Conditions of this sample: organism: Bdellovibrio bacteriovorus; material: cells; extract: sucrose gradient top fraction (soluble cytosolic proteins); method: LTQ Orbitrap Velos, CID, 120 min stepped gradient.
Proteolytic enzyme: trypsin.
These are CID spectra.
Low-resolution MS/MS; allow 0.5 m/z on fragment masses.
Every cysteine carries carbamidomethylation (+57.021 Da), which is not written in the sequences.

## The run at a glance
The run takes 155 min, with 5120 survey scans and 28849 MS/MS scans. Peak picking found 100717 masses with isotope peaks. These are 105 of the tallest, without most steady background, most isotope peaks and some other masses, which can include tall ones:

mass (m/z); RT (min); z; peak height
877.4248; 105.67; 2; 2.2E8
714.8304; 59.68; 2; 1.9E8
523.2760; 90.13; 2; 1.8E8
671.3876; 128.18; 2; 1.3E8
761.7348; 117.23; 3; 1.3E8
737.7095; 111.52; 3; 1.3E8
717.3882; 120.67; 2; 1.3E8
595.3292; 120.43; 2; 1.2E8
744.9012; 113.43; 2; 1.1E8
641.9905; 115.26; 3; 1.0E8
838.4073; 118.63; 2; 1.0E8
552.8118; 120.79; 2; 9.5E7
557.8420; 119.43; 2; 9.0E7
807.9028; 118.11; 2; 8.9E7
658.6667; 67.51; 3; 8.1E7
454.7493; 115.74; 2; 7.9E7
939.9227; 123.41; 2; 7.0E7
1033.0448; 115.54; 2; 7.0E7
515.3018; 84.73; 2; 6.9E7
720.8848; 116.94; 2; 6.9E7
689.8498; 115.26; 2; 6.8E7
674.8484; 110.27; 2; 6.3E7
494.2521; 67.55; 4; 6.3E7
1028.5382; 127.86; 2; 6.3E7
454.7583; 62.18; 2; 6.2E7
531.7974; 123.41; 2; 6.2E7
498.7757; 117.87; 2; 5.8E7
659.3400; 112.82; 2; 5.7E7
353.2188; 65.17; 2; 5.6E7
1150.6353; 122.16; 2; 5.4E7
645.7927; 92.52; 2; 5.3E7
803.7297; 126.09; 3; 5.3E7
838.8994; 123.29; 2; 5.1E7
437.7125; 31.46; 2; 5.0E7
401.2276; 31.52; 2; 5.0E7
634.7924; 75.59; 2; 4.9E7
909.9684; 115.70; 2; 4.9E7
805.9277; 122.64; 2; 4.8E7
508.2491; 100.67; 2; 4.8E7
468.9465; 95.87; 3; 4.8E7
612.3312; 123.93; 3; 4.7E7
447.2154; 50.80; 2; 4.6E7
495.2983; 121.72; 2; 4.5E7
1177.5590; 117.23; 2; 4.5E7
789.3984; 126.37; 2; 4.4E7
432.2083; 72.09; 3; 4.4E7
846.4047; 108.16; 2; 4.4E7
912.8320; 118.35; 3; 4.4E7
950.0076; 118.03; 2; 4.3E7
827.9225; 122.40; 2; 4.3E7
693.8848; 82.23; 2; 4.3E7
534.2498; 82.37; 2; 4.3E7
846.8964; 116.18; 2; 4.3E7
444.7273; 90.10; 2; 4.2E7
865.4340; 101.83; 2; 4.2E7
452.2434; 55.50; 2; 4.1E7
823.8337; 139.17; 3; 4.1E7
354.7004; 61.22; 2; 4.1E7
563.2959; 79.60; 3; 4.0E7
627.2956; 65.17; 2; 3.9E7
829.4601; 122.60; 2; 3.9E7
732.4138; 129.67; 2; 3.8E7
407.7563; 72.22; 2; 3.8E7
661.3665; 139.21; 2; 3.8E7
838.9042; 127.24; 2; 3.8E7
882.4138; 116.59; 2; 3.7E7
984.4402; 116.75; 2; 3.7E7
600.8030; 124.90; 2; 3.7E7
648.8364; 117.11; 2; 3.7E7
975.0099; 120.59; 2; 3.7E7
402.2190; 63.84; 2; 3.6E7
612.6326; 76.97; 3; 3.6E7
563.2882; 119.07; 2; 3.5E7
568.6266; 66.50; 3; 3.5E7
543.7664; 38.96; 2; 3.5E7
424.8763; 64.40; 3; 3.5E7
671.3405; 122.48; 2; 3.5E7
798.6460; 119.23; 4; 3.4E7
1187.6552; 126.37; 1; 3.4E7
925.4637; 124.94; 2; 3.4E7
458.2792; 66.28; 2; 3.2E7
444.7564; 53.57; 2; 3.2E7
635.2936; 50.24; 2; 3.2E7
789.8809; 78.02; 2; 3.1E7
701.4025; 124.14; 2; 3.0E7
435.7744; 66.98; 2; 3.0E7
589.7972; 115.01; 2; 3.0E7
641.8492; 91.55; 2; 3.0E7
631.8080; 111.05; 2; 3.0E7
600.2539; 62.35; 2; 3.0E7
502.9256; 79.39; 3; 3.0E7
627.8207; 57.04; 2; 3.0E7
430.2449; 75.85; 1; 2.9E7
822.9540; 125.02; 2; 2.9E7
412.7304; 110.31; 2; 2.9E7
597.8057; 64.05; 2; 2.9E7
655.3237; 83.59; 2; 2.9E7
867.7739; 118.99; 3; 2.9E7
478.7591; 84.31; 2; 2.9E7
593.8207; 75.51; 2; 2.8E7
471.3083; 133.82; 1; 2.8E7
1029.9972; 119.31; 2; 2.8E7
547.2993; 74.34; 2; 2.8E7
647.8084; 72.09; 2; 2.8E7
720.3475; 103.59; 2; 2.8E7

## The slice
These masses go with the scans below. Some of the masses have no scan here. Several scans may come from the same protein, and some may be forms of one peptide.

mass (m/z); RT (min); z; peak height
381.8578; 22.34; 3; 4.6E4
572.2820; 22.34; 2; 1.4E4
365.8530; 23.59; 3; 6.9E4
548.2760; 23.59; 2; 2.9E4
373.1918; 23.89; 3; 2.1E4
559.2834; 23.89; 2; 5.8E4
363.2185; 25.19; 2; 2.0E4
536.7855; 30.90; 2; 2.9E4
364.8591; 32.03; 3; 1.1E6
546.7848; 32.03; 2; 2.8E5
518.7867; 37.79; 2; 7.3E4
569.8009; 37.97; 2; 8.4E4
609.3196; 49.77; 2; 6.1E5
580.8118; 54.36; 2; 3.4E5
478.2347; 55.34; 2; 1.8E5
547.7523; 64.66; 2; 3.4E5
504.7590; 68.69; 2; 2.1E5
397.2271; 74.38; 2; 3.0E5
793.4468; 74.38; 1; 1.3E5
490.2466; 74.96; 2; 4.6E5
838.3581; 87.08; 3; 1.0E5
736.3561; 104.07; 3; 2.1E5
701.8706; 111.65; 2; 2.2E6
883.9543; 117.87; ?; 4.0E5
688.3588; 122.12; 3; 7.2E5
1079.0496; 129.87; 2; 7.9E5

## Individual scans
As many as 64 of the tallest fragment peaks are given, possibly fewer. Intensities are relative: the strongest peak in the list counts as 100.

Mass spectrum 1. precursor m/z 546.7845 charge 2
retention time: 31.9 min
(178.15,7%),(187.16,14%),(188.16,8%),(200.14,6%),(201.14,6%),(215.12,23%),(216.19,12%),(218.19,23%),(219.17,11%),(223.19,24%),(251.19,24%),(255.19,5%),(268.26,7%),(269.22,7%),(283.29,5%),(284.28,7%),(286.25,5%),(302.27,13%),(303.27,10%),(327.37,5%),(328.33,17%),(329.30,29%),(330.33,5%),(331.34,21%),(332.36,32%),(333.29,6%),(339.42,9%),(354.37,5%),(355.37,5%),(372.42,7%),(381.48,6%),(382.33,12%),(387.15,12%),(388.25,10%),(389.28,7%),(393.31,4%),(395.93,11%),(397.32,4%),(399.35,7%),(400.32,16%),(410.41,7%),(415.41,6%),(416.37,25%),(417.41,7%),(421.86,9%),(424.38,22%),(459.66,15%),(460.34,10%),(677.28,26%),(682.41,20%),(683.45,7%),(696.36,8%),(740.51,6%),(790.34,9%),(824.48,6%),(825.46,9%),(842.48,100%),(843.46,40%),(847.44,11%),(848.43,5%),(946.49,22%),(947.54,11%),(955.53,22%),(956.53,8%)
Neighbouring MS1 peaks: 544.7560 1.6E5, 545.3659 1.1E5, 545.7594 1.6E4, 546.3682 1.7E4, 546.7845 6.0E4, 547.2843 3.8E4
Peak identities:
| m/z | ion |
|---|---|
| 223.19 | a2 |
| 251.19 | b2 |
| 286.25 | y3-NH3 |
| 303.27 | y3 |
| 393.31 | b3-H2O |
| 399.35 | y4-NH3 |
| 416.37 | y4 |
| 417.41 | y4 iso1 |
| 421.86 | y7^2+ |
| 424.38 | b7^2+ |
| 677.28 | b5 |
| 682.41 | y6 |
| 683.45 | y6 iso1 |
| 790.34 | b6 |
| 824.48 | y7-H2O |
| 825.46 | y7-NH3 |
| 842.48 | y7 |
| 843.46 | y7 iso1 |
| 847.44 | b7 |
| 848.43 | b7 iso1 |
| 946.49 | b8 |
| 947.54 | b8 iso1 |
| 955.53 | y8 |
| 956.53 | y8 iso1 |
Matches: {"HICHELGVK": "99%"}
From: NADH dehydrogenase I chain E (nuoE, Q6MIR6)

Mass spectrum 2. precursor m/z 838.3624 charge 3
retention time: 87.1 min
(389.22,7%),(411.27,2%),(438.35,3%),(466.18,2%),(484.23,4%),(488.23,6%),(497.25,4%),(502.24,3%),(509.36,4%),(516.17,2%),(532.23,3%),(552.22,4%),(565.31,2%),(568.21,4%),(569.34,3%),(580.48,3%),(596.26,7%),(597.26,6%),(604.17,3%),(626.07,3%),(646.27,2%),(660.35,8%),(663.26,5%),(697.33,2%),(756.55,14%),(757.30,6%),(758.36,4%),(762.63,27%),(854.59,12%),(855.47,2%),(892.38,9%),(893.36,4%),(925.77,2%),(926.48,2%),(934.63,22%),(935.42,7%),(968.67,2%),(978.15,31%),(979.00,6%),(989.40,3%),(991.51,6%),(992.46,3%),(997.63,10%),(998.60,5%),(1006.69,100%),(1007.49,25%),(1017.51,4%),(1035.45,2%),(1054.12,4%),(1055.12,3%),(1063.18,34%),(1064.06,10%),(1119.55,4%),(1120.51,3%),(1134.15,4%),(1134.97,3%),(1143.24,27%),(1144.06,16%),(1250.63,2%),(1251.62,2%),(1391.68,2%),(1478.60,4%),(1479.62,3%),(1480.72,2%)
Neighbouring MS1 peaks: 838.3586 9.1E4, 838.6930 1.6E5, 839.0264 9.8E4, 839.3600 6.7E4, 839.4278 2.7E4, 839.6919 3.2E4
Peak identities:
| m/z | ion |
|---|---|
| 389.22 | b3 |
| 484.23 | b4-H2O |
| 502.24 | b4 |
| 663.26 | y5 |
| 756.55 | y20-H2O^3+ |
| 762.63 | y20^3+ |
| 854.59 | y15^2+ |
| 892.38 | y7 |
| 893.36 | y7 iso1 |
| 934.63 | y16^2+ |
| 978.15 | y17^2+ |
| 991.51 | y8 |
| 992.46 | y8 iso1 |
| 997.63 | y18-H2O^2+ |
| 1006.69 | y18^2+ |
| 1017.51 | b10-H2O |
| 1035.45 | b10 |
| 1063.18 | y19^2+ |
| 1143.24 | y20^2+ |
| 1250.63 | y10 |
| 1478.60 | y12 |
| 1479.62 | y12 iso1 |
Matches: {"VECLGSCGTAPMMQVNDSYHEK": "99%"}
From: NADH dehydrogenase I chain E (nuoE, Q6MIR6)

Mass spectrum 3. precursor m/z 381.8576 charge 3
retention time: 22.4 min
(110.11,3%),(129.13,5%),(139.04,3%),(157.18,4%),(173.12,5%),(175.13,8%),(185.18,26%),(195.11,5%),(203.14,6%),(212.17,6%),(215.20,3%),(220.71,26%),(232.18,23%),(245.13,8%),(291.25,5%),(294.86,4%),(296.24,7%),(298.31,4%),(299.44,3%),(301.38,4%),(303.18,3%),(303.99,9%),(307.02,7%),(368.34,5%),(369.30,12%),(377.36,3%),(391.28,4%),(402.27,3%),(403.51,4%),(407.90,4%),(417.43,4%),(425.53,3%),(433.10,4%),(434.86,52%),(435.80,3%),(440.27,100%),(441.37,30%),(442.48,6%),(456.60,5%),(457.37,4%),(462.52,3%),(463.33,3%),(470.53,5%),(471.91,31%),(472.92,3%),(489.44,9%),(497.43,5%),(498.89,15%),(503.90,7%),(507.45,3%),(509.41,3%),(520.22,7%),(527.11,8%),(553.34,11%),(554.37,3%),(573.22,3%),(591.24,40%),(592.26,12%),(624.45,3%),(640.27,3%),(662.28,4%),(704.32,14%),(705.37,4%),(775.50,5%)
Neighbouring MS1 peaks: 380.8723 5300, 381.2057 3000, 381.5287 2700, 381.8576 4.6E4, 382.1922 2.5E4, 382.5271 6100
Peak identities:
| m/z | ion |
|---|---|
| 110.11 | immonium H |
| 175.13 | y1 |
| 185.18 | y3^2+ or y5^3+ |
| 220.71 | y4^2+ |
| 232.18 | y2 |
| 296.24 | b5^2+ |
| 369.30 | y3 |
| 377.36 | y7^2+ |
| 391.28 | b3 |
| 434.86 | y8^2+ |
| 440.27 | y4 |
| 441.37 | y4 iso1 |
| 498.89 | y9^2+ |
| 520.22 | b4 |
| 553.34 | y5 |
| 554.37 | y5 iso1 |
| 573.22 | b5-H2O |
| 591.24 | b5 |
| 592.26 | b5 iso1 |
| 624.45 | y6 |
| 704.32 | b6 |
| 705.37 | b6 iso1 |
| 775.50 | b7 |
Matches: {"M(+15.99)KDEAIAHGR": "99%"}
From: Large Ala/Glu-rich protein (Bd1169, Q6MNR9)

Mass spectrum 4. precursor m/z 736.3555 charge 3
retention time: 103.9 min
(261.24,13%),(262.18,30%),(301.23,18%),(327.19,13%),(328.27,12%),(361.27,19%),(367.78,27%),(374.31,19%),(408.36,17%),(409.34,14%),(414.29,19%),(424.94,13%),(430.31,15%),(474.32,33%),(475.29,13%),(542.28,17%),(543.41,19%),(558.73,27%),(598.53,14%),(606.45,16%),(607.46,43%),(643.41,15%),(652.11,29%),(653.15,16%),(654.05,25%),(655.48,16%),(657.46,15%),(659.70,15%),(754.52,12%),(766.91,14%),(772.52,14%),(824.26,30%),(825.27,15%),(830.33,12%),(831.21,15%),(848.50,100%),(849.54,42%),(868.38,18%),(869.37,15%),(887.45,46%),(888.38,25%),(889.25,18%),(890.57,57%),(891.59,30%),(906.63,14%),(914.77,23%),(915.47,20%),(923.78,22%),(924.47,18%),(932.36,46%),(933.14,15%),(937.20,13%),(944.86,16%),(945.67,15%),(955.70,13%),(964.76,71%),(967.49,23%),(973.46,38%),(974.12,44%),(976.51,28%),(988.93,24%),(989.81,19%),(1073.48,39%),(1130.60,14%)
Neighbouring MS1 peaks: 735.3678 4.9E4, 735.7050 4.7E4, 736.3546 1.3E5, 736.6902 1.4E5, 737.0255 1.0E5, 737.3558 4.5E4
Peak identities:
| m/z | ion |
|---|---|
| 262.18 | y2 |
| 301.23 | b2 |
| 361.27 | y3 |
| 367.78 | y6^2+ |
| 414.29 | b3 |
| 424.94 | y7^2+ |
| 474.32 | y4 |
| 475.29 | y4 iso1 |
| 542.28 | b4 |
| 607.46 | b10-H2O^2+ |
| 643.41 | b5 |
| 772.52 | b6 |
| 848.50 | y7 |
| 849.54 | y7 iso1 |
| 887.45 | b7 |
| 888.38 | b7 iso1 |
| 973.46 | b16^2+ |
| 976.51 | y8 |
| 1073.48 | b8 |
| 1130.60 | b9 |
Matches: {"YHIQTEDWGTQNPYLVSR": "99%"}
From: Uncharacterized protein (Bd0164, Q6MRC4)

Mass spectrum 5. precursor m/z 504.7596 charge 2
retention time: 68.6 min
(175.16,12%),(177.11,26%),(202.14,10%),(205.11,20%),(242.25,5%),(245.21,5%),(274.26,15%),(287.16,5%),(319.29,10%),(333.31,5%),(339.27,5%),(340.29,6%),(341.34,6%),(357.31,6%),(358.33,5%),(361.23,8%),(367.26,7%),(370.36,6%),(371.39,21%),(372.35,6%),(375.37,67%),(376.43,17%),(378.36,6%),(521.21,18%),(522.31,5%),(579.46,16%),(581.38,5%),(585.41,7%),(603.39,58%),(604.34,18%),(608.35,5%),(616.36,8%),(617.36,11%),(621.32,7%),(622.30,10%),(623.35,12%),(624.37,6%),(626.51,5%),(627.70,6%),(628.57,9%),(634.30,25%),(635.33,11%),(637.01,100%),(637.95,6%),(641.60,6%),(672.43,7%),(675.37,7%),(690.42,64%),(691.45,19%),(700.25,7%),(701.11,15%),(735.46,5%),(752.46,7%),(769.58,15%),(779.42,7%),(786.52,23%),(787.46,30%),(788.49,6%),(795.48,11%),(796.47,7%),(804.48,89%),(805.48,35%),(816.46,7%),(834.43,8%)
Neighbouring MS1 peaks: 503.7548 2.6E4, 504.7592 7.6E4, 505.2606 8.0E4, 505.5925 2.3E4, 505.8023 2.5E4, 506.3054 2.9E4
Peak identities:
| m/z | ion |
|---|---|
| 175.16 | y1 |
| 177.11 | a2 |
| 205.11 | b2 |
| 274.26 | y2 |
| 319.29 | b3 |
| 357.31 | y3-H2O |
| 375.37 | y3 |
| 376.43 | y3 iso1 |
| 521.21 | b5 |
| 522.31 | b5 iso1 |
| 585.41 | y5-H2O |
| 603.39 | y5 |
| 604.34 | y5 iso1 |
| 616.36 | b6-H2O |
| 617.36 | b6-NH3 |
| 634.30 | b6 |
| 635.33 | b6 iso1 |
| 672.43 | y6-H2O |
| 690.42 | y6 |
| 691.45 | y6 iso1 |
| 735.46 | b7 |
| 787.46 | y7-NH3 |
| 788.49 | y7-NH3 iso1 |
| 804.48 | y7 |
| 805.48 | y7 iso1 |
| 816.46 | b8-H2O |
| 834.43 | b8 |
Matches: {"GFNSDITVR": "99%"}
From: Uncharacterized protein (Bd0164, Q6MRC4)

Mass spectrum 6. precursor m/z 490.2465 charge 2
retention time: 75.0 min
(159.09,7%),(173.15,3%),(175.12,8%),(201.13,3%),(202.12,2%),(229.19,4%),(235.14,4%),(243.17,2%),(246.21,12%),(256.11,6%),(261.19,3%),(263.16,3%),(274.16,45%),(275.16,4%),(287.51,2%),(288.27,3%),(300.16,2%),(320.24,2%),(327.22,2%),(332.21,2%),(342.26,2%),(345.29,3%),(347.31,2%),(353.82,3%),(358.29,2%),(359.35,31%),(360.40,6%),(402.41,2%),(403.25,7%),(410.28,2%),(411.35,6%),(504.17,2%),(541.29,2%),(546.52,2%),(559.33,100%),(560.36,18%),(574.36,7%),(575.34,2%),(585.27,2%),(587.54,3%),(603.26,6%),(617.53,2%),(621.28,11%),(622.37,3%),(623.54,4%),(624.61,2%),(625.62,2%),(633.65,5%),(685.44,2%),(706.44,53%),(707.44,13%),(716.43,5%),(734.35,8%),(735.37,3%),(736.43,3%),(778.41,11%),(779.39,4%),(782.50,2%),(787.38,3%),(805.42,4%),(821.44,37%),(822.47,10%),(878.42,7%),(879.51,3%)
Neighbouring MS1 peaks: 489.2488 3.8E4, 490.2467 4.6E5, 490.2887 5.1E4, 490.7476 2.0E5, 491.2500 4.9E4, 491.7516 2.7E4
Peak identities:
| m/z | ion |
|---|---|
| 159.09 | b2 |
| 175.12 | y1 |
| 229.19 | y2-NH3 |
| 246.21 | y2 |
| 256.11 | b3-H2O |
| 274.16 | b3 |
| 342.26 | y3-NH3 |
| 359.35 | y3 |
| 360.40 | y3 iso1 |
| 403.25 | b4-H2O |
| 541.29 | y5-H2O |
| 559.33 | y5 |
| 560.36 | y5 iso1 |
| 603.26 | b6-H2O |
| 621.28 | b6 |
| 622.37 | b6 iso1 |
| 706.44 | y6 |
| 707.44 | y6 iso1 |
| 716.43 | b7-H2O |
| 734.35 | b7 |
| 735.37 | b7 iso1 |
| 787.38 | b8-H2O |
| 805.42 | b8 |
| 821.44 | y7 |
| 822.47 | y7 iso1 |
| 878.42 | y8 |
| 879.51 | y8 iso1 |
Matches: {"TGDFAELAR": "99%"}
From: peptidylprolyl isomerase (ppiC, Q6MRQ6)

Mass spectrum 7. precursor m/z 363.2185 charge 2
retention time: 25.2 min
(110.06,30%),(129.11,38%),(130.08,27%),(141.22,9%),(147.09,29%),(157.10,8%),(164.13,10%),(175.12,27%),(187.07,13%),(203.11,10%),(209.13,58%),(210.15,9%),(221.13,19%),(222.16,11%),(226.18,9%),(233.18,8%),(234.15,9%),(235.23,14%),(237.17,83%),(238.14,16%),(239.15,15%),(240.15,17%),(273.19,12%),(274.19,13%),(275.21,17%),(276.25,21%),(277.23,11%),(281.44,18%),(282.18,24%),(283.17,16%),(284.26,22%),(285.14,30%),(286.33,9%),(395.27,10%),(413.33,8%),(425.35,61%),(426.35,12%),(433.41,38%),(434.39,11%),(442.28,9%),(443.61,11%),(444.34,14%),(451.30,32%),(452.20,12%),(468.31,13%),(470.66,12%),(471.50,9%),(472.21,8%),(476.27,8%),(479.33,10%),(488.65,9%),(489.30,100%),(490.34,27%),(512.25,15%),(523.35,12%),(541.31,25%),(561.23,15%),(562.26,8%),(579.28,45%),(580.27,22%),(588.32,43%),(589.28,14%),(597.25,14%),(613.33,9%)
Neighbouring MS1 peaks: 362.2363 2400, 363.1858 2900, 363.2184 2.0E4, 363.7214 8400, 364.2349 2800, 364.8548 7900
Peak identities: none made
Matches: not identified

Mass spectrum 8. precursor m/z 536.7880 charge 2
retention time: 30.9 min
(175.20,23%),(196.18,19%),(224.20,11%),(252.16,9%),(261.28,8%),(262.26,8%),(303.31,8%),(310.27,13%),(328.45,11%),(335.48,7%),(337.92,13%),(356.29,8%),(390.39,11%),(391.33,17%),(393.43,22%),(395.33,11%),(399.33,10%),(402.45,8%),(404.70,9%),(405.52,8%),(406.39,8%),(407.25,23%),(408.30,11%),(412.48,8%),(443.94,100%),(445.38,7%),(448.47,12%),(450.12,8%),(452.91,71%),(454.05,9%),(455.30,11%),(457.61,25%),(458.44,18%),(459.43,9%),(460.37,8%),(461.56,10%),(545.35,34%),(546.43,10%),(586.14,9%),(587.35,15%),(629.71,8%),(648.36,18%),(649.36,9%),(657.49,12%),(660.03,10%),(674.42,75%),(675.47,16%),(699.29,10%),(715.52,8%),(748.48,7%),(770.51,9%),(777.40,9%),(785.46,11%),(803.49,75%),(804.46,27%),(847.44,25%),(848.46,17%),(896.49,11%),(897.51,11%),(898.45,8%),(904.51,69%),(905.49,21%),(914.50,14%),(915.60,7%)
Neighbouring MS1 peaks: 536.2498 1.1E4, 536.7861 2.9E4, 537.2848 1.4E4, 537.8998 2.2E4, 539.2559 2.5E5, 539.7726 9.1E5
Peak identities:
| m/z | ion |
|---|---|
| 175.20 | y1 |
| 252.16 | b3-H2O |
| 303.31 | y2 |
| 337.92 | y5^2+ |
| 399.33 | b4 or y3-NH3 |
| 402.45 | y6^2+ |
| 443.94 | y7-H2O^2+ |
| 452.91 | y7^2+ |
| 545.35 | y4 |
| 546.43 | y4 iso1 |
| 674.42 | y5 |
| 675.47 | y5 iso1 |
| 770.51 | b7 |
| 785.46 | y6-H2O |
| 803.49 | y6 |
| 804.46 | y6 iso1 |
| 904.51 | y7 |
| 905.49 | y7 iso1 |
Matches: {"APTEEEIKR": "99%"}
From: peptidylprolyl isomerase (ppiC, Q6MRQ6)

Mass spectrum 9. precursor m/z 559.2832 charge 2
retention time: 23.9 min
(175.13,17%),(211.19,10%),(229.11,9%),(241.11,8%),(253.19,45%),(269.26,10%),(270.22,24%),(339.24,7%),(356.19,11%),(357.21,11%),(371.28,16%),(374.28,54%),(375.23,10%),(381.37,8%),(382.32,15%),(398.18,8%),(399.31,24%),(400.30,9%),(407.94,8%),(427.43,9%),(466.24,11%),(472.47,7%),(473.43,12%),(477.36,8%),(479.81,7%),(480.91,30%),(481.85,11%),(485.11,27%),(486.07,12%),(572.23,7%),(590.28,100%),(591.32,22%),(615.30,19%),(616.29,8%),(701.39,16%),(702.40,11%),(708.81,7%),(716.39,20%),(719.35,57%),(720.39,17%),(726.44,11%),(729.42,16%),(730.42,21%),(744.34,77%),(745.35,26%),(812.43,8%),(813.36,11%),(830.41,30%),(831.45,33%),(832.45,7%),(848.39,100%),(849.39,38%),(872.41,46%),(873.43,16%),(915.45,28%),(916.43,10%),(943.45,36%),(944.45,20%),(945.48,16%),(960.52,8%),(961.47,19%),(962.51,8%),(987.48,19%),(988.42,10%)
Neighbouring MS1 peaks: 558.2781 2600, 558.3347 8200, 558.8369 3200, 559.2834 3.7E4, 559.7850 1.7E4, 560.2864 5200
Peak identities:
| m/z | ion |
|---|---|
| 175.13 | y1 |
| 229.11 | y2-NH3 |
| 253.19 | b2-NH3 |
| 270.22 | b2 |
| 356.19 | y3-H2O |
| 371.28 | a3 |
| 374.28 | y3 |
| 375.23 | y3 iso1 |
| 381.37 | b3-H2O |
| 382.32 | b3-NH3 |
| 399.31 | b3 |
| 400.30 | b3 iso1 |
| 472.47 | b8^2+ |
| 572.23 | y5-H2O |
| 590.28 | y5 |
| 591.32 | y5 iso1 |
| 615.30 | b5 |
| 616.29 | b5 iso1 |
| 716.39 | a6 |
| 719.35 | y6 |
| 720.39 | y6 iso1 |
| 726.44 | b6-H2O |
| 744.34 | b6 |
| 745.35 | b6 iso1 |
| 848.39 | y7 |
| 849.39 | y7 iso1 |
| 872.41 | b7 |
| 873.43 | b7 iso1 |
| 915.45 | a8 |
| 943.45 | b8 |
| 944.45 | b8 iso1 |
| 987.48 | y8-NH3 |
| 988.42 | y8-NH3 iso1 |
Matches: {"LREESEQAR": "99%"}
From: Large Ala/Glu-rich protein (Bd1169, Q6MNR9)

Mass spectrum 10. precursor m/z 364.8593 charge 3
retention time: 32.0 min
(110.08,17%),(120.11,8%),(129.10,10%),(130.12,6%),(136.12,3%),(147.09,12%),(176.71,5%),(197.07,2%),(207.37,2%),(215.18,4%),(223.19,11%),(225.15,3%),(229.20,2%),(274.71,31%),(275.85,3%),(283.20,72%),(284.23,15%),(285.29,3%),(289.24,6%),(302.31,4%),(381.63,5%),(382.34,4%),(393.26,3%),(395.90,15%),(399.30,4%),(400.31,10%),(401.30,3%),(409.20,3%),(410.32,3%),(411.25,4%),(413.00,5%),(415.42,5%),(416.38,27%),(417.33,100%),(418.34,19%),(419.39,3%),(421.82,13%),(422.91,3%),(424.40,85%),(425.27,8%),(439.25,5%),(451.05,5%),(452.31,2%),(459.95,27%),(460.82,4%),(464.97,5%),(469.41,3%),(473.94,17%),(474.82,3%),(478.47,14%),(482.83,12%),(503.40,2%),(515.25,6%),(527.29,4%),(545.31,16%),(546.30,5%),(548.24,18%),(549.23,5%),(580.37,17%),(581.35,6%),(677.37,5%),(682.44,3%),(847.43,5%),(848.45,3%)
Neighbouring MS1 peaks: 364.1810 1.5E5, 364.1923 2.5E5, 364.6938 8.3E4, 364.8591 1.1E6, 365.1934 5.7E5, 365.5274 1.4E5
Same neutral mass as scan 1, at another charge and at about the same time. Recurring here: that scan's b5, b7, b7^2+, y4, y6 and y7^2+.
Peak identities:
| m/z | ion |
|---|---|
| 110.08 | immonium H |
| 129.10 | y1-H2O |
| 147.09 | y1 |
| 223.19 | a2 |
| 274.71 | b4^2+ |
| 283.20 | b7^3+ |
| 395.90 | b6^2+ |
| 411.25 | b3 |
| 416.38 | y4 |
| 421.82 | y7^2+ |
| 424.40 | b7^2+ |
| 473.94 | b8^2+ |
| 478.47 | y8^2+ |
| 545.31 | y5 |
| 546.30 | y5 iso1 |
| 548.24 | b4 |
| 549.23 | b4 iso1 |
| 677.37 | b5 |
| 682.44 | y6 |
| 847.43 | b7 |
| 848.45 | b7 iso1 |
Matches: {"HICHELGVK": "99%"}
From: NADH dehydrogenase I chain E (nuoE, Q6MIR6)

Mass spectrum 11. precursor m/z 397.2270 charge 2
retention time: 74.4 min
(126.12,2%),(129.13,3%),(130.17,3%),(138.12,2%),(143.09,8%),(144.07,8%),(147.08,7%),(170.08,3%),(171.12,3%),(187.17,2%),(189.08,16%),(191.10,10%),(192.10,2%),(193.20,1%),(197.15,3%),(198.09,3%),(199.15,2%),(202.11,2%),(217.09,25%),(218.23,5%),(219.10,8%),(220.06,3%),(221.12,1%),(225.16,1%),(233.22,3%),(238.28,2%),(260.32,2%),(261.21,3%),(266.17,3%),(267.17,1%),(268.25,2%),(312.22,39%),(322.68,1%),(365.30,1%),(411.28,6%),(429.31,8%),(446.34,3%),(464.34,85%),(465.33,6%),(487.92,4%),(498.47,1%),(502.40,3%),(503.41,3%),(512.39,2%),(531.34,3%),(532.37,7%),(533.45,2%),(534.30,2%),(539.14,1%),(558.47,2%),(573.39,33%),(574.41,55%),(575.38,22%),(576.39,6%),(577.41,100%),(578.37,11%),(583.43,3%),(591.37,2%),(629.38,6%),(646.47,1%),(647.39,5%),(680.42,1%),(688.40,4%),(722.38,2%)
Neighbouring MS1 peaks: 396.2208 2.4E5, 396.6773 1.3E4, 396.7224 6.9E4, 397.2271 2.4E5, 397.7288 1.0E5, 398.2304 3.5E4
Peak identities:
| m/z | ion |
|---|---|
| 129.13 | y1-H2O |
| 130.17 | y1-NH3 |
| 147.08 | y1 |
| 189.08 | a2 |
| 217.09 | b2 |
| 218.23 | y2 |
| 312.22 | b3-H2O |
| 365.30 | y3 |
| 411.28 | b4-H2O |
| 429.31 | b4 |
| 446.34 | y4-H2O |
| 464.34 | y4 |
| 465.33 | y4 iso1 |
| 576.39 | b5 |
| 577.41 | y5 |
| 578.37 | y5 iso1 |
| 629.38 | b6-H2O |
| 647.39 | b6 |
Matches: {"DTLVFAK": "99%"}
From: Putative ribosomal protein N-acetyltransferase (Bd1164, Q6MNS3)

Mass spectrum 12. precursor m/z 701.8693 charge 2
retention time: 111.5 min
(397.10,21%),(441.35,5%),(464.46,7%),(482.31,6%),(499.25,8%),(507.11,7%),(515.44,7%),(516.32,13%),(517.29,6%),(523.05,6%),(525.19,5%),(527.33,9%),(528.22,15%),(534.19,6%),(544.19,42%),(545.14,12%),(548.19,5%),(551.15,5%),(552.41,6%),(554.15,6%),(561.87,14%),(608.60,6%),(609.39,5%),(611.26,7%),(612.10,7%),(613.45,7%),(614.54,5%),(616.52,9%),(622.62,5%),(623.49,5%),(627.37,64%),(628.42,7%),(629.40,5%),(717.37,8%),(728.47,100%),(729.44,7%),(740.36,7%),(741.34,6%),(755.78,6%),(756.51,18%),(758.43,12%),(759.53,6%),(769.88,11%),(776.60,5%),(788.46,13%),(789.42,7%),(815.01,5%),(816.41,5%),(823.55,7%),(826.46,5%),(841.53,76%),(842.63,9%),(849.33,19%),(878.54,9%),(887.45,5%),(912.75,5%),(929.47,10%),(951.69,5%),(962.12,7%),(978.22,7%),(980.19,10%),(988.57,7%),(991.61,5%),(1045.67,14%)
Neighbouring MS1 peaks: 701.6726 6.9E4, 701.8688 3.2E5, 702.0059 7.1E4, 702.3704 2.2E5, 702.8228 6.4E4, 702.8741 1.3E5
Peak identities:
| m/z | ion |
|---|---|
| 397.10 | b4-H2O |
| 534.19 | a5 |
| 544.19 | b5-H2O |
| 627.37 | y5 |
| 628.42 | y5 iso1 |
| 728.47 | y6 |
| 729.44 | y6 iso1 |
| 758.43 | b7-H2O |
| 759.53 | b7-H2O iso1 |
| 823.55 | y7-H2O |
| 841.53 | y7 |
| 842.63 | y7 iso1 |
| 988.57 | y8 |
| 1045.67 | y9 |
Matches: {"ENNGFITPEIIR": "90%"}
From: NADH dehydrogenase I chain E (nuoE, Q6MIR6)

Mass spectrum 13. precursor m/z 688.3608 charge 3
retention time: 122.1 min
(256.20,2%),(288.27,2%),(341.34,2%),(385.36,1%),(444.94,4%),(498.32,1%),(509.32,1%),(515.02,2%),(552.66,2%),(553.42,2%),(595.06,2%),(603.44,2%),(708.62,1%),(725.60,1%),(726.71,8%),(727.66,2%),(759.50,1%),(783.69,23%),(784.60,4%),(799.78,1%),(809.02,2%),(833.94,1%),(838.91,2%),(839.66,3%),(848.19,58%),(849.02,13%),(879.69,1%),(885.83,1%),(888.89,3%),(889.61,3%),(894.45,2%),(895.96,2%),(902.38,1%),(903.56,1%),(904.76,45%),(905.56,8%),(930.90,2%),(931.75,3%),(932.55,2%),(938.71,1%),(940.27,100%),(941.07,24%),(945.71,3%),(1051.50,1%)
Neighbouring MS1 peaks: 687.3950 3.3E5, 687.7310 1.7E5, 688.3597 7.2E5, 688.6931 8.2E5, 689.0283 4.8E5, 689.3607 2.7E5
Peak identities:
| m/z | ion |
|---|---|
| 256.20 | b3 |
| 444.94 | y6^2+ |
| 552.66 | y8^2+ |
| 603.44 | y14^3+ |
| 726.71 | y11^2+ |
| 783.69 | y12^2+ |
| 848.19 | y13^2+ |
| 888.89 | b15^2+ |
| 904.76 | y14^2+ |
| 940.27 | y15^2+ |
Matches: {"ALALENLSFSEWREELR": "99%"}
From: peptidylprolyl isomerase (ppiC, Q6MRQ6)

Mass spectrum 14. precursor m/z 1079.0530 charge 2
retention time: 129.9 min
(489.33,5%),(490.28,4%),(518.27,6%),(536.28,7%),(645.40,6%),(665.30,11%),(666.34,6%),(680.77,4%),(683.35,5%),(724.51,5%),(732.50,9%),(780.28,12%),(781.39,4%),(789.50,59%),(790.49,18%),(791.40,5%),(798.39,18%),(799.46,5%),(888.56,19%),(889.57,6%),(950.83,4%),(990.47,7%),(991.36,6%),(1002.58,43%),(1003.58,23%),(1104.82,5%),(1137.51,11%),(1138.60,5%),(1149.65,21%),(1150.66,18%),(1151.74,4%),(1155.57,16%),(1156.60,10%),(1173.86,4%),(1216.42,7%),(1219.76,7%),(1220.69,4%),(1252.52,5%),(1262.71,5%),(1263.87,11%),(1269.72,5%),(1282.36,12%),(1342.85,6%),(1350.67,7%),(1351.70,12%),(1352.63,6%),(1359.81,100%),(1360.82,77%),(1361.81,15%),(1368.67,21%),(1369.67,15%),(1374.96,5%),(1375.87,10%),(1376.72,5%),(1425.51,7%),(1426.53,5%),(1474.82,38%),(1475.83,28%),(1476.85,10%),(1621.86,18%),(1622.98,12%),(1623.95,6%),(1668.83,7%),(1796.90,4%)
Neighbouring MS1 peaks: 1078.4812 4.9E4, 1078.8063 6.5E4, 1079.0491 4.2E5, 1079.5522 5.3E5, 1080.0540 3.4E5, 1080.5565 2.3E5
Peak identities:
| m/z | ion |
|---|---|
| 489.33 | y4 |
| 518.27 | b5-H2O |
| 536.28 | b5 |
| 645.40 | y6 |
| 665.30 | b6-H2O |
| 683.35 | b6 |
| 732.50 | y7 |
| 780.28 | b7-H2O |
| 781.39 | b7-H2O iso1 |
| 789.50 | y8 |
| 790.49 | y8 iso1 |
| 798.39 | b7 |
| 799.46 | b7 iso1 |
| 888.56 | y9 |
| 889.57 | y9 iso1 |
| 990.47 | b9-H2O |
| 991.36 | b9-H2O iso1 |
| 1002.58 | y10 |
| 1003.58 | y10 iso1 |
| 1137.51 | b10-H2O |
| 1138.60 | b10-H2O iso1 |
| 1149.65 | y11 |
| 1150.66 | y11 iso1 |
| 1155.57 | b10 |
| 1156.60 | b10 iso1 |
| 1252.52 | b11-NH3 |
| 1262.71 | y12 |
| 1269.72 | b11 |
| 1342.85 | y13-NH3 |
| 1350.67 | b12-H2O |
| 1351.70 | b12-NH3 |
| 1352.63 | b12-NH3 iso1 |
| 1359.81 | y13 |
| 1360.82 | y13 iso1 |
| 1368.67 | b12 |
| 1369.67 | b12 iso1 |
| 1474.82 | y14 |
| 1475.83 | y14 iso1 |
| 1621.86 | y15 |
| 1622.98 | y15 iso1 |
| 1668.83 | b16 |
| 1796.90 | b17 |
Matches: {"GTVDYFDPLFNVGSGVQTIK": "99%"}
From: peptidylprolyl isomerase (ppiC, Q6MRQ6)

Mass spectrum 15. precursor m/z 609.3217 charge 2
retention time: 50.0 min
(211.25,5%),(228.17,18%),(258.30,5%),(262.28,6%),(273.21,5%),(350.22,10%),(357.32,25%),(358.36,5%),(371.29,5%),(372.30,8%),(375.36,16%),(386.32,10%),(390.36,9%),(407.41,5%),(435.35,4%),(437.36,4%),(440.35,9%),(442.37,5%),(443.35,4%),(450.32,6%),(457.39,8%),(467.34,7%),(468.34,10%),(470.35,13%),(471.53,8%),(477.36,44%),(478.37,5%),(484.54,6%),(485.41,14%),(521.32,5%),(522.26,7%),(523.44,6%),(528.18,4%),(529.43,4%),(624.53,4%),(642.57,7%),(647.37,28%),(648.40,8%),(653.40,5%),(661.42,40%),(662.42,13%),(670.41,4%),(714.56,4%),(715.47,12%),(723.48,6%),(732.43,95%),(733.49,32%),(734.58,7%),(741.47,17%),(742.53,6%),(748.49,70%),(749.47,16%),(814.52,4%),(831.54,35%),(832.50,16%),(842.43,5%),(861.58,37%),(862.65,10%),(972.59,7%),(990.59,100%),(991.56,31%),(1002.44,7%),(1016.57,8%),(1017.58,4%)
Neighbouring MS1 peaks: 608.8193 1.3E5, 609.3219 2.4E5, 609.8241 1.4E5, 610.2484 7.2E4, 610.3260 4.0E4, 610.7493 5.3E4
Peak identities:
| m/z | ion |
|---|---|
| 211.25 | b2-NH3 |
| 228.17 | b2 |
| 258.30 | y2-H2O |
| 357.32 | b3 |
| 358.36 | b3 iso1 |
| 372.30 | y3-H2O |
| 390.36 | y3 |
| 442.37 | a4 |
| 470.35 | b4 |
| 477.36 | y4 |
| 478.37 | y4 iso1 |
| 624.53 | b6-H2O |
| 642.57 | b6 |
| 647.37 | y6 |
| 648.40 | y6 iso1 |
| 723.48 | b7-H2O |
| 741.47 | b7 |
| 742.53 | b7 iso1 |
| 748.49 | y7 |
| 749.47 | y7 iso1 |
| 861.58 | y8 |
| 862.65 | y8 iso1 |
| 972.59 | y9-H2O |
| 990.59 | y9 |
| 991.56 | y9 iso1 |
Matches: {"VQEITAVSNEK": "99%"}
From: Large Ala/Glu-rich protein (Bd1169, Q6MNR9)

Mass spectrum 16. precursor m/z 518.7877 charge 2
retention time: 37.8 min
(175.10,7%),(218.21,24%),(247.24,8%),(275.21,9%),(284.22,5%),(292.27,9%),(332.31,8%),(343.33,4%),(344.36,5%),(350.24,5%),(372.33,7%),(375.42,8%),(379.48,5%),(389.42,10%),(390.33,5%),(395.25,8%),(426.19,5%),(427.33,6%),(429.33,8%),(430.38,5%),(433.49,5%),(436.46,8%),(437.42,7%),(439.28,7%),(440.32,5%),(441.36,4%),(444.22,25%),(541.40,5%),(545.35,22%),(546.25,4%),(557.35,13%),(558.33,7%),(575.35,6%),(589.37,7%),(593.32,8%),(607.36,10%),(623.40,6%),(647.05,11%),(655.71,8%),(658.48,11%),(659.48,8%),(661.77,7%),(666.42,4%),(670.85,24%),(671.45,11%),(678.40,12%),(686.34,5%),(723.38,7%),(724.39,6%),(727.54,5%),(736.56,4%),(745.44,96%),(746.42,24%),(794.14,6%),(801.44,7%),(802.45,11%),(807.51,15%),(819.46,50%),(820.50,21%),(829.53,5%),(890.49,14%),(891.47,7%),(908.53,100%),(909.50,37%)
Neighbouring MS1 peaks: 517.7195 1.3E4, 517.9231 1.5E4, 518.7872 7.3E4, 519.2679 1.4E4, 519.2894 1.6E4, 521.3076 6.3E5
Peak identities:
| m/z | ion |
|---|---|
| 218.21 | y2 |
| 275.21 | b2-NH3 |
| 292.27 | b2 |
| 427.33 | y4-NH3 |
| 444.22 | y4 |
| 545.35 | y5 |
| 546.25 | y5 iso1 |
| 575.35 | b5-H2O |
| 593.32 | b5 |
| 658.48 | y6 |
| 727.54 | y7-H2O |
| 745.44 | y7 |
| 746.42 | y7 iso1 |
| 801.44 | b7-H2O |
| 802.45 | b7-NH3 |
| 819.46 | b7 |
| 820.50 | b7 iso1 |
| 890.49 | b8 |
| 908.53 | y8 |
| 909.50 | y8 iso1 |
Matches: {"KYSITPEAK": "99%"}
From: peptidylprolyl isomerase (ppiC, Q6MRQ6)

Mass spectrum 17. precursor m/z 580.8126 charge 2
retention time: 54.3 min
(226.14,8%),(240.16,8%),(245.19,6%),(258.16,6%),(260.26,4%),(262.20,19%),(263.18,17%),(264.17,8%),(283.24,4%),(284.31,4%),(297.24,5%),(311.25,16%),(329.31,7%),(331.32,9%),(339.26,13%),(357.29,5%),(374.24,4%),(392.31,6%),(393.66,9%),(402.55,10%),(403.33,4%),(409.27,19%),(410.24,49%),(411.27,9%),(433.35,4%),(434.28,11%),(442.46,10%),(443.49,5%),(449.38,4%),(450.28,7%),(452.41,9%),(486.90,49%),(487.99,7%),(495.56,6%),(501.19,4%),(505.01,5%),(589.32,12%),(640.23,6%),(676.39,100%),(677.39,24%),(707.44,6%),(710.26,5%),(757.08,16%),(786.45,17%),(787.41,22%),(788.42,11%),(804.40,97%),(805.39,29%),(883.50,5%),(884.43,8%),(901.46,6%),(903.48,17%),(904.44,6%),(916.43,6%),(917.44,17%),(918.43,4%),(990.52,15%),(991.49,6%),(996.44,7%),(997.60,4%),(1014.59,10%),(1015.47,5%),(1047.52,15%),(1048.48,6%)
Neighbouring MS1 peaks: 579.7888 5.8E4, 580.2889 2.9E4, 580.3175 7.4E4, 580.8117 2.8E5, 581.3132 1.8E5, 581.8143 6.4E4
Peak identities:
| m/z | ion |
|---|---|
| 240.16 | b3-H2O |
| 258.16 | b3 |
| 260.26 | y2 |
| 329.31 | a4 |
| 331.32 | y3 |
| 339.26 | b4-H2O |
| 357.29 | b4 |
| 452.41 | y8^2+ |
| 486.90 | y9-H2O^2+ |
| 589.32 | y5 |
| 676.39 | y6 |
| 677.39 | y6 iso1 |
| 786.45 | y7-H2O |
| 787.41 | y7-NH3 |
| 788.42 | y7-NH3 iso1 |
| 804.40 | y7 |
| 805.39 | y7 iso1 |
| 883.50 | b9-H2O |
| 884.43 | b9-NH3 |
| 901.46 | b9 |
| 903.48 | y8 |
| 904.44 | y8 iso1 |
| 990.52 | y9 |
| 991.49 | y9 iso1 |
| 996.44 | b10-H2O |
| 1014.59 | b10 |
| 1015.47 | b10 iso1 |
| 1047.52 | y10 |
| 1048.48 | y10 iso1 |
Matches: {"LGSVQSEEAIK": "99%"}
From: Uncharacterized protein (Bd0164, Q6MRC4)

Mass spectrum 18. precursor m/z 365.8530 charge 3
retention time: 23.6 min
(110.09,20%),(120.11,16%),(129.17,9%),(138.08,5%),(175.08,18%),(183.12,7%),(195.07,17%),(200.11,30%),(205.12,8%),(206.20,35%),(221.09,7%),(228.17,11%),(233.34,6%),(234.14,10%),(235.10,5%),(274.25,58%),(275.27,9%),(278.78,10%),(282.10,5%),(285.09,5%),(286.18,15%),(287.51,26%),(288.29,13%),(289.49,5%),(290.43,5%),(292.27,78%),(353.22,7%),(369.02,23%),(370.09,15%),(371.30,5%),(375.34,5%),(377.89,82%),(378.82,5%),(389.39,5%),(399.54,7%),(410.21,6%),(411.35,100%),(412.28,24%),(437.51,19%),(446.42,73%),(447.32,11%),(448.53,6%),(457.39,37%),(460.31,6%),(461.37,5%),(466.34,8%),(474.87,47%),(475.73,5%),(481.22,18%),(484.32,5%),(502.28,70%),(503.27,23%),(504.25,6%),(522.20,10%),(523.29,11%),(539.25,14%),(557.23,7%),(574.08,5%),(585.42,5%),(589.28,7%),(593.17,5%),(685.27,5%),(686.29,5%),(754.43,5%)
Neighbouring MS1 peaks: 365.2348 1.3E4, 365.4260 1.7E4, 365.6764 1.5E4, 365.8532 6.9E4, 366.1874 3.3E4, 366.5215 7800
Peak identities:
| m/z | ion |
|---|---|
| 110.09 | immonium H |
| 120.11 | immonium F |
| 175.08 | y1 |
| 200.11 | b4^2+ |
| 205.12 | b2 |
| 206.20 | y3^2+ |
| 274.25 | y2 |
| 377.89 | y7^2+ |
| 411.35 | y3 |
| 412.28 | y3 iso1 |
| 446.42 | y8^2+ |
| 474.87 | y9^2+ |
| 522.20 | y4-NH3 |
| 539.25 | y4 |
| 557.23 | b6 |
| 685.27 | b7 |
| 754.43 | y7 |
Matches: {"FGHGSAQHVR": "99%"}
From: Antigen 43 (flu, P39180, Escherichia coli)

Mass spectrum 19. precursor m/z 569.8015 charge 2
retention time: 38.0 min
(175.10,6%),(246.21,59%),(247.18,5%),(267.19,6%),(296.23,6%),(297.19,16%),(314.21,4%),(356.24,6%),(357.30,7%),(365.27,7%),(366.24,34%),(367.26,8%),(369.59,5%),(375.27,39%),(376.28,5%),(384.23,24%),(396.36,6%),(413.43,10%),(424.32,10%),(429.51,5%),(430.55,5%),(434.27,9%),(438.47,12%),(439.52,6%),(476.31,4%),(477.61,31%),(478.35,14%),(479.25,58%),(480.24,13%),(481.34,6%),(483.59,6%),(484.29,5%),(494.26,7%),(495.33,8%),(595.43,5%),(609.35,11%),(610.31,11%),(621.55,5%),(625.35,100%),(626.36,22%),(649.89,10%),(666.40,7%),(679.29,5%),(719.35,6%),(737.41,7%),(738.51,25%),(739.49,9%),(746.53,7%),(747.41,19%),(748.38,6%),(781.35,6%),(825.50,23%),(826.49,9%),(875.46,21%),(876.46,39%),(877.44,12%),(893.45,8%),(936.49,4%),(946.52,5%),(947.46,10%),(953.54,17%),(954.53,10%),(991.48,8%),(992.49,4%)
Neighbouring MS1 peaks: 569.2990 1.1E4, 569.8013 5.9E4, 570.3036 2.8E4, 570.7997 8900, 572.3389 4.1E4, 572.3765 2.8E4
Peak identities:
| m/z | ion |
|---|---|
| 175.10 | y1 |
| 246.21 | y2 |
| 296.23 | b3-H2O |
| 297.19 | b3-NH3 |
| 314.21 | b3 |
| 357.30 | y3-H2O |
| 375.27 | y3 |
| 376.28 | y3 iso1 |
| 384.23 | b4-NH3 |
| 413.43 | y7^2+ |
| 477.61 | y8^2+ |
| 494.26 | y4-H2O |
| 495.33 | y4-NH3 |
| 609.35 | b6-H2O |
| 625.35 | y5 |
| 626.36 | y5 iso1 |
| 738.51 | y6 |
| 739.49 | y6 iso1 |
| 746.53 | b7-H2O |
| 747.41 | b7-NH3 |
| 748.38 | b7-NH3 iso1 |
| 825.50 | y7 |
| 826.49 | y7 iso1 |
| 875.46 | b8-H2O |
| 876.46 | b8-NH3 |
| 877.44 | b8-NH3 iso1 |
| 893.45 | b8 |
| 946.52 | b9-H2O |
| 947.46 | b9-NH3 |
| 953.54 | y8 |
| 954.53 | y8 iso1 |
Matches: {"QGQSLLHEAR": "99%"}
From: Large Ala/Glu-rich protein (Bd1169, Q6MNR9)

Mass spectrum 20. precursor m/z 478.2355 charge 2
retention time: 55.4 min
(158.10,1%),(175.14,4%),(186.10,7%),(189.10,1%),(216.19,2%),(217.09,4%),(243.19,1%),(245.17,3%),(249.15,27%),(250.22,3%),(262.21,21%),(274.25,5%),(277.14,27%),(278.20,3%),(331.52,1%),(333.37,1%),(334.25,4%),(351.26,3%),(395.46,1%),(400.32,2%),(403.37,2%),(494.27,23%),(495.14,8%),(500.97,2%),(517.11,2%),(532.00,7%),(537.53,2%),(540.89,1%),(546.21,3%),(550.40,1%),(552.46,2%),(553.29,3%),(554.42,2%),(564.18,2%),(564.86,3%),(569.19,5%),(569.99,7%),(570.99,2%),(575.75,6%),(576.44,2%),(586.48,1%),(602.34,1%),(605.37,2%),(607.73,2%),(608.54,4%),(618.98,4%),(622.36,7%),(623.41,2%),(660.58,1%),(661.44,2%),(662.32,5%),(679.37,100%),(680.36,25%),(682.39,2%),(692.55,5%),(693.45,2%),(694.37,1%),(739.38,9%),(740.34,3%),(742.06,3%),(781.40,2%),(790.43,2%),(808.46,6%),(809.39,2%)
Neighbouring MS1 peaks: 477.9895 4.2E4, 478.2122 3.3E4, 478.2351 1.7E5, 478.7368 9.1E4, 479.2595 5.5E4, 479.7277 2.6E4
Peak identities:
| m/z | ion |
|---|---|
| 175.14 | y1 |
| 249.15 | a2 |
| 274.25 | y2 |
| 277.14 | b2 |
| 334.25 | b3 |
| 494.27 | y4 |
| 495.14 | y4 iso1 |
| 622.36 | y5 |
| 623.41 | y5 iso1 |
| 662.32 | y6-NH3 |
| 679.37 | y6 |
| 680.36 | y6 iso1 |
| 808.46 | y7 |
| 809.39 | y7 iso1 |
Matches: {"FEGQGYVR": "99%"}
From: Putative ribosomal protein N-acetyltransferase (Bd1164, Q6MNS3)

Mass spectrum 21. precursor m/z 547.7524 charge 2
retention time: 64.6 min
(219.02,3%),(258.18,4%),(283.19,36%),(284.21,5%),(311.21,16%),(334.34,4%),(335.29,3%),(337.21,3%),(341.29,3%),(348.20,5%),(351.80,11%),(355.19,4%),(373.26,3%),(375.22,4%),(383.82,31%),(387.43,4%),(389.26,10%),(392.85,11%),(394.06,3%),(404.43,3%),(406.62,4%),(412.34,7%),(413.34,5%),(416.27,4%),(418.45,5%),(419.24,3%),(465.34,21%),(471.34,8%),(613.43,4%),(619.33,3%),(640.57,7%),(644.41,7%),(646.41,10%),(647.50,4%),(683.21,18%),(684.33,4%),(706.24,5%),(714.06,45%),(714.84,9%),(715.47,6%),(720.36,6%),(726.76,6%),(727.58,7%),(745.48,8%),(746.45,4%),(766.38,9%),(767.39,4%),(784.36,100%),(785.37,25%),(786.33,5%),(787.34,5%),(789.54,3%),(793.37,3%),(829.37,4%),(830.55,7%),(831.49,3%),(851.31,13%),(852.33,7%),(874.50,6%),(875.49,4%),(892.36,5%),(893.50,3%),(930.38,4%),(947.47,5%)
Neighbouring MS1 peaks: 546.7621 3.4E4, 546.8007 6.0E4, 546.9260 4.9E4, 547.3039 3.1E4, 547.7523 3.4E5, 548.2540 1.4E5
Peak identities:
| m/z | ion |
|---|---|
| 258.18 | y2-NH3 |
| 283.19 | a2 |
| 311.21 | b2 |
| 383.82 | y6-H2O^2+ |
| 389.26 | y3 |
| 392.85 | y6^2+ |
| 412.34 | b3 |
| 465.34 | y7-H2O^2+ |
| 683.21 | y5 |
| 684.33 | y5 iso1 |
| 706.24 | b5 |
| 766.38 | y6-H2O |
| 784.36 | y6 |
| 785.37 | y6 iso1 |
| 947.47 | y7 |
Matches: {"FYTM(+15.99)FNQK": "95%"}
From: NADH dehydrogenase I chain E (nuoE, Q6MIR6)

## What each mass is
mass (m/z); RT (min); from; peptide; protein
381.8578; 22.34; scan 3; M(+15.99)KDEAIAHGR; Large Ala/Glu-rich protein (Q6MNR9)
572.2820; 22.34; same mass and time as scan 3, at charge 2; M(+15.99)KDEAIAHGR; Large Ala/Glu-rich protein (Q6MNR9)
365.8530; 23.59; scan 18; FGHGSAQHVR; flu
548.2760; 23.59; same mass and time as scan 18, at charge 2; FGHGSAQHVR; flu
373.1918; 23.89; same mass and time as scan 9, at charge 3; LREESEQAR; Large Ala/Glu-rich protein (Q6MNR9)
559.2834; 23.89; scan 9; LREESEQAR; Large Ala/Glu-rich protein (Q6MNR9)
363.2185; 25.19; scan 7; unlabelled; -
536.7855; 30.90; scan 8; APTEEEIKR; ppiC
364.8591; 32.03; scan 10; HICHELGVK; nuoE
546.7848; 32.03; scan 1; HICHELGVK; nuoE
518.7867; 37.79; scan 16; KYSITPEAK; ppiC
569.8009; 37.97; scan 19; QGQSLLHEAR; Large Ala/Glu-rich protein (Q6MNR9)
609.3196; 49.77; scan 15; VQEITAVSNEK; Large Ala/Glu-rich protein (Q6MNR9)
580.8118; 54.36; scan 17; LGSVQSEEAIK; Uncharacterized protein (Q6MRC4)
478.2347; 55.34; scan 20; FEGQGYVR; Putative ribosomal protein N-acetyltransferase (Q6MNS3)
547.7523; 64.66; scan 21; FYTM(+15.99)FNQK; nuoE
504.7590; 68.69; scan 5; GFNSDITVR; Uncharacterized protein (Q6MRC4)
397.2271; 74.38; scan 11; DTLVFAK; Putative ribosomal protein N-acetyltransferase (Q6MNS3)
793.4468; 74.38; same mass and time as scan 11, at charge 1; DTLVFAK; Putative ribosomal protein N-acetyltransferase (Q6MNS3)
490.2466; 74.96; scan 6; TGDFAELAR; ppiC
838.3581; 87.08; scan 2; VECLGSCGTAPMMQVNDSYHEK; nuoE
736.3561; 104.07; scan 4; YHIQTEDWGTQNPYLVSR; Uncharacterized protein (Q6MRC4)
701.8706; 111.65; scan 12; ENNGFITPEIIR; nuoE
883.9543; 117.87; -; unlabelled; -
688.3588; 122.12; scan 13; ALALENLSFSEWREELR; ppiC
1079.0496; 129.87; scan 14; GTVDYFDPLFNVGSGVQTIK; ppiC

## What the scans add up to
- Scans 1, 2, 10, 12 and 21: 4 peptides of NADH dehydrogenase I chain E (nuoE, Q6MIR6). These scans cover residues 38-49, 68-75, 101-109 and 124-145 of its 159 residues.
- Scans 3, 9, 15 and 19: 4 peptides of Large Ala/Glu-rich protein (Bd1169, Q6MNR9). These scans cover residues 211-220, 259-268, 344-352 and 388-398 of its 794 residues.
- Scans 4, 5 and 17: 3 peptides of Uncharacterized protein (Bd0164, Q6MRC4). These scans cover residues 6-14, 18-35 and 56-66 of its 86 residues.
- Scans 6, 8, 13, 14 and 16: 5 peptides of peptidylprolyl isomerase (ppiC, Q6MRQ6). These scans cover residues 123-139, 157-165, 202-219 and 230-249 of its 322 residues.
- Scans 11 and 20: 2 peptides of Putative ribosomal protein N-acetyltransferase (Bd1164, Q6MNS3). These scans cover residues 110-117 and 173-179 of its 184 residues.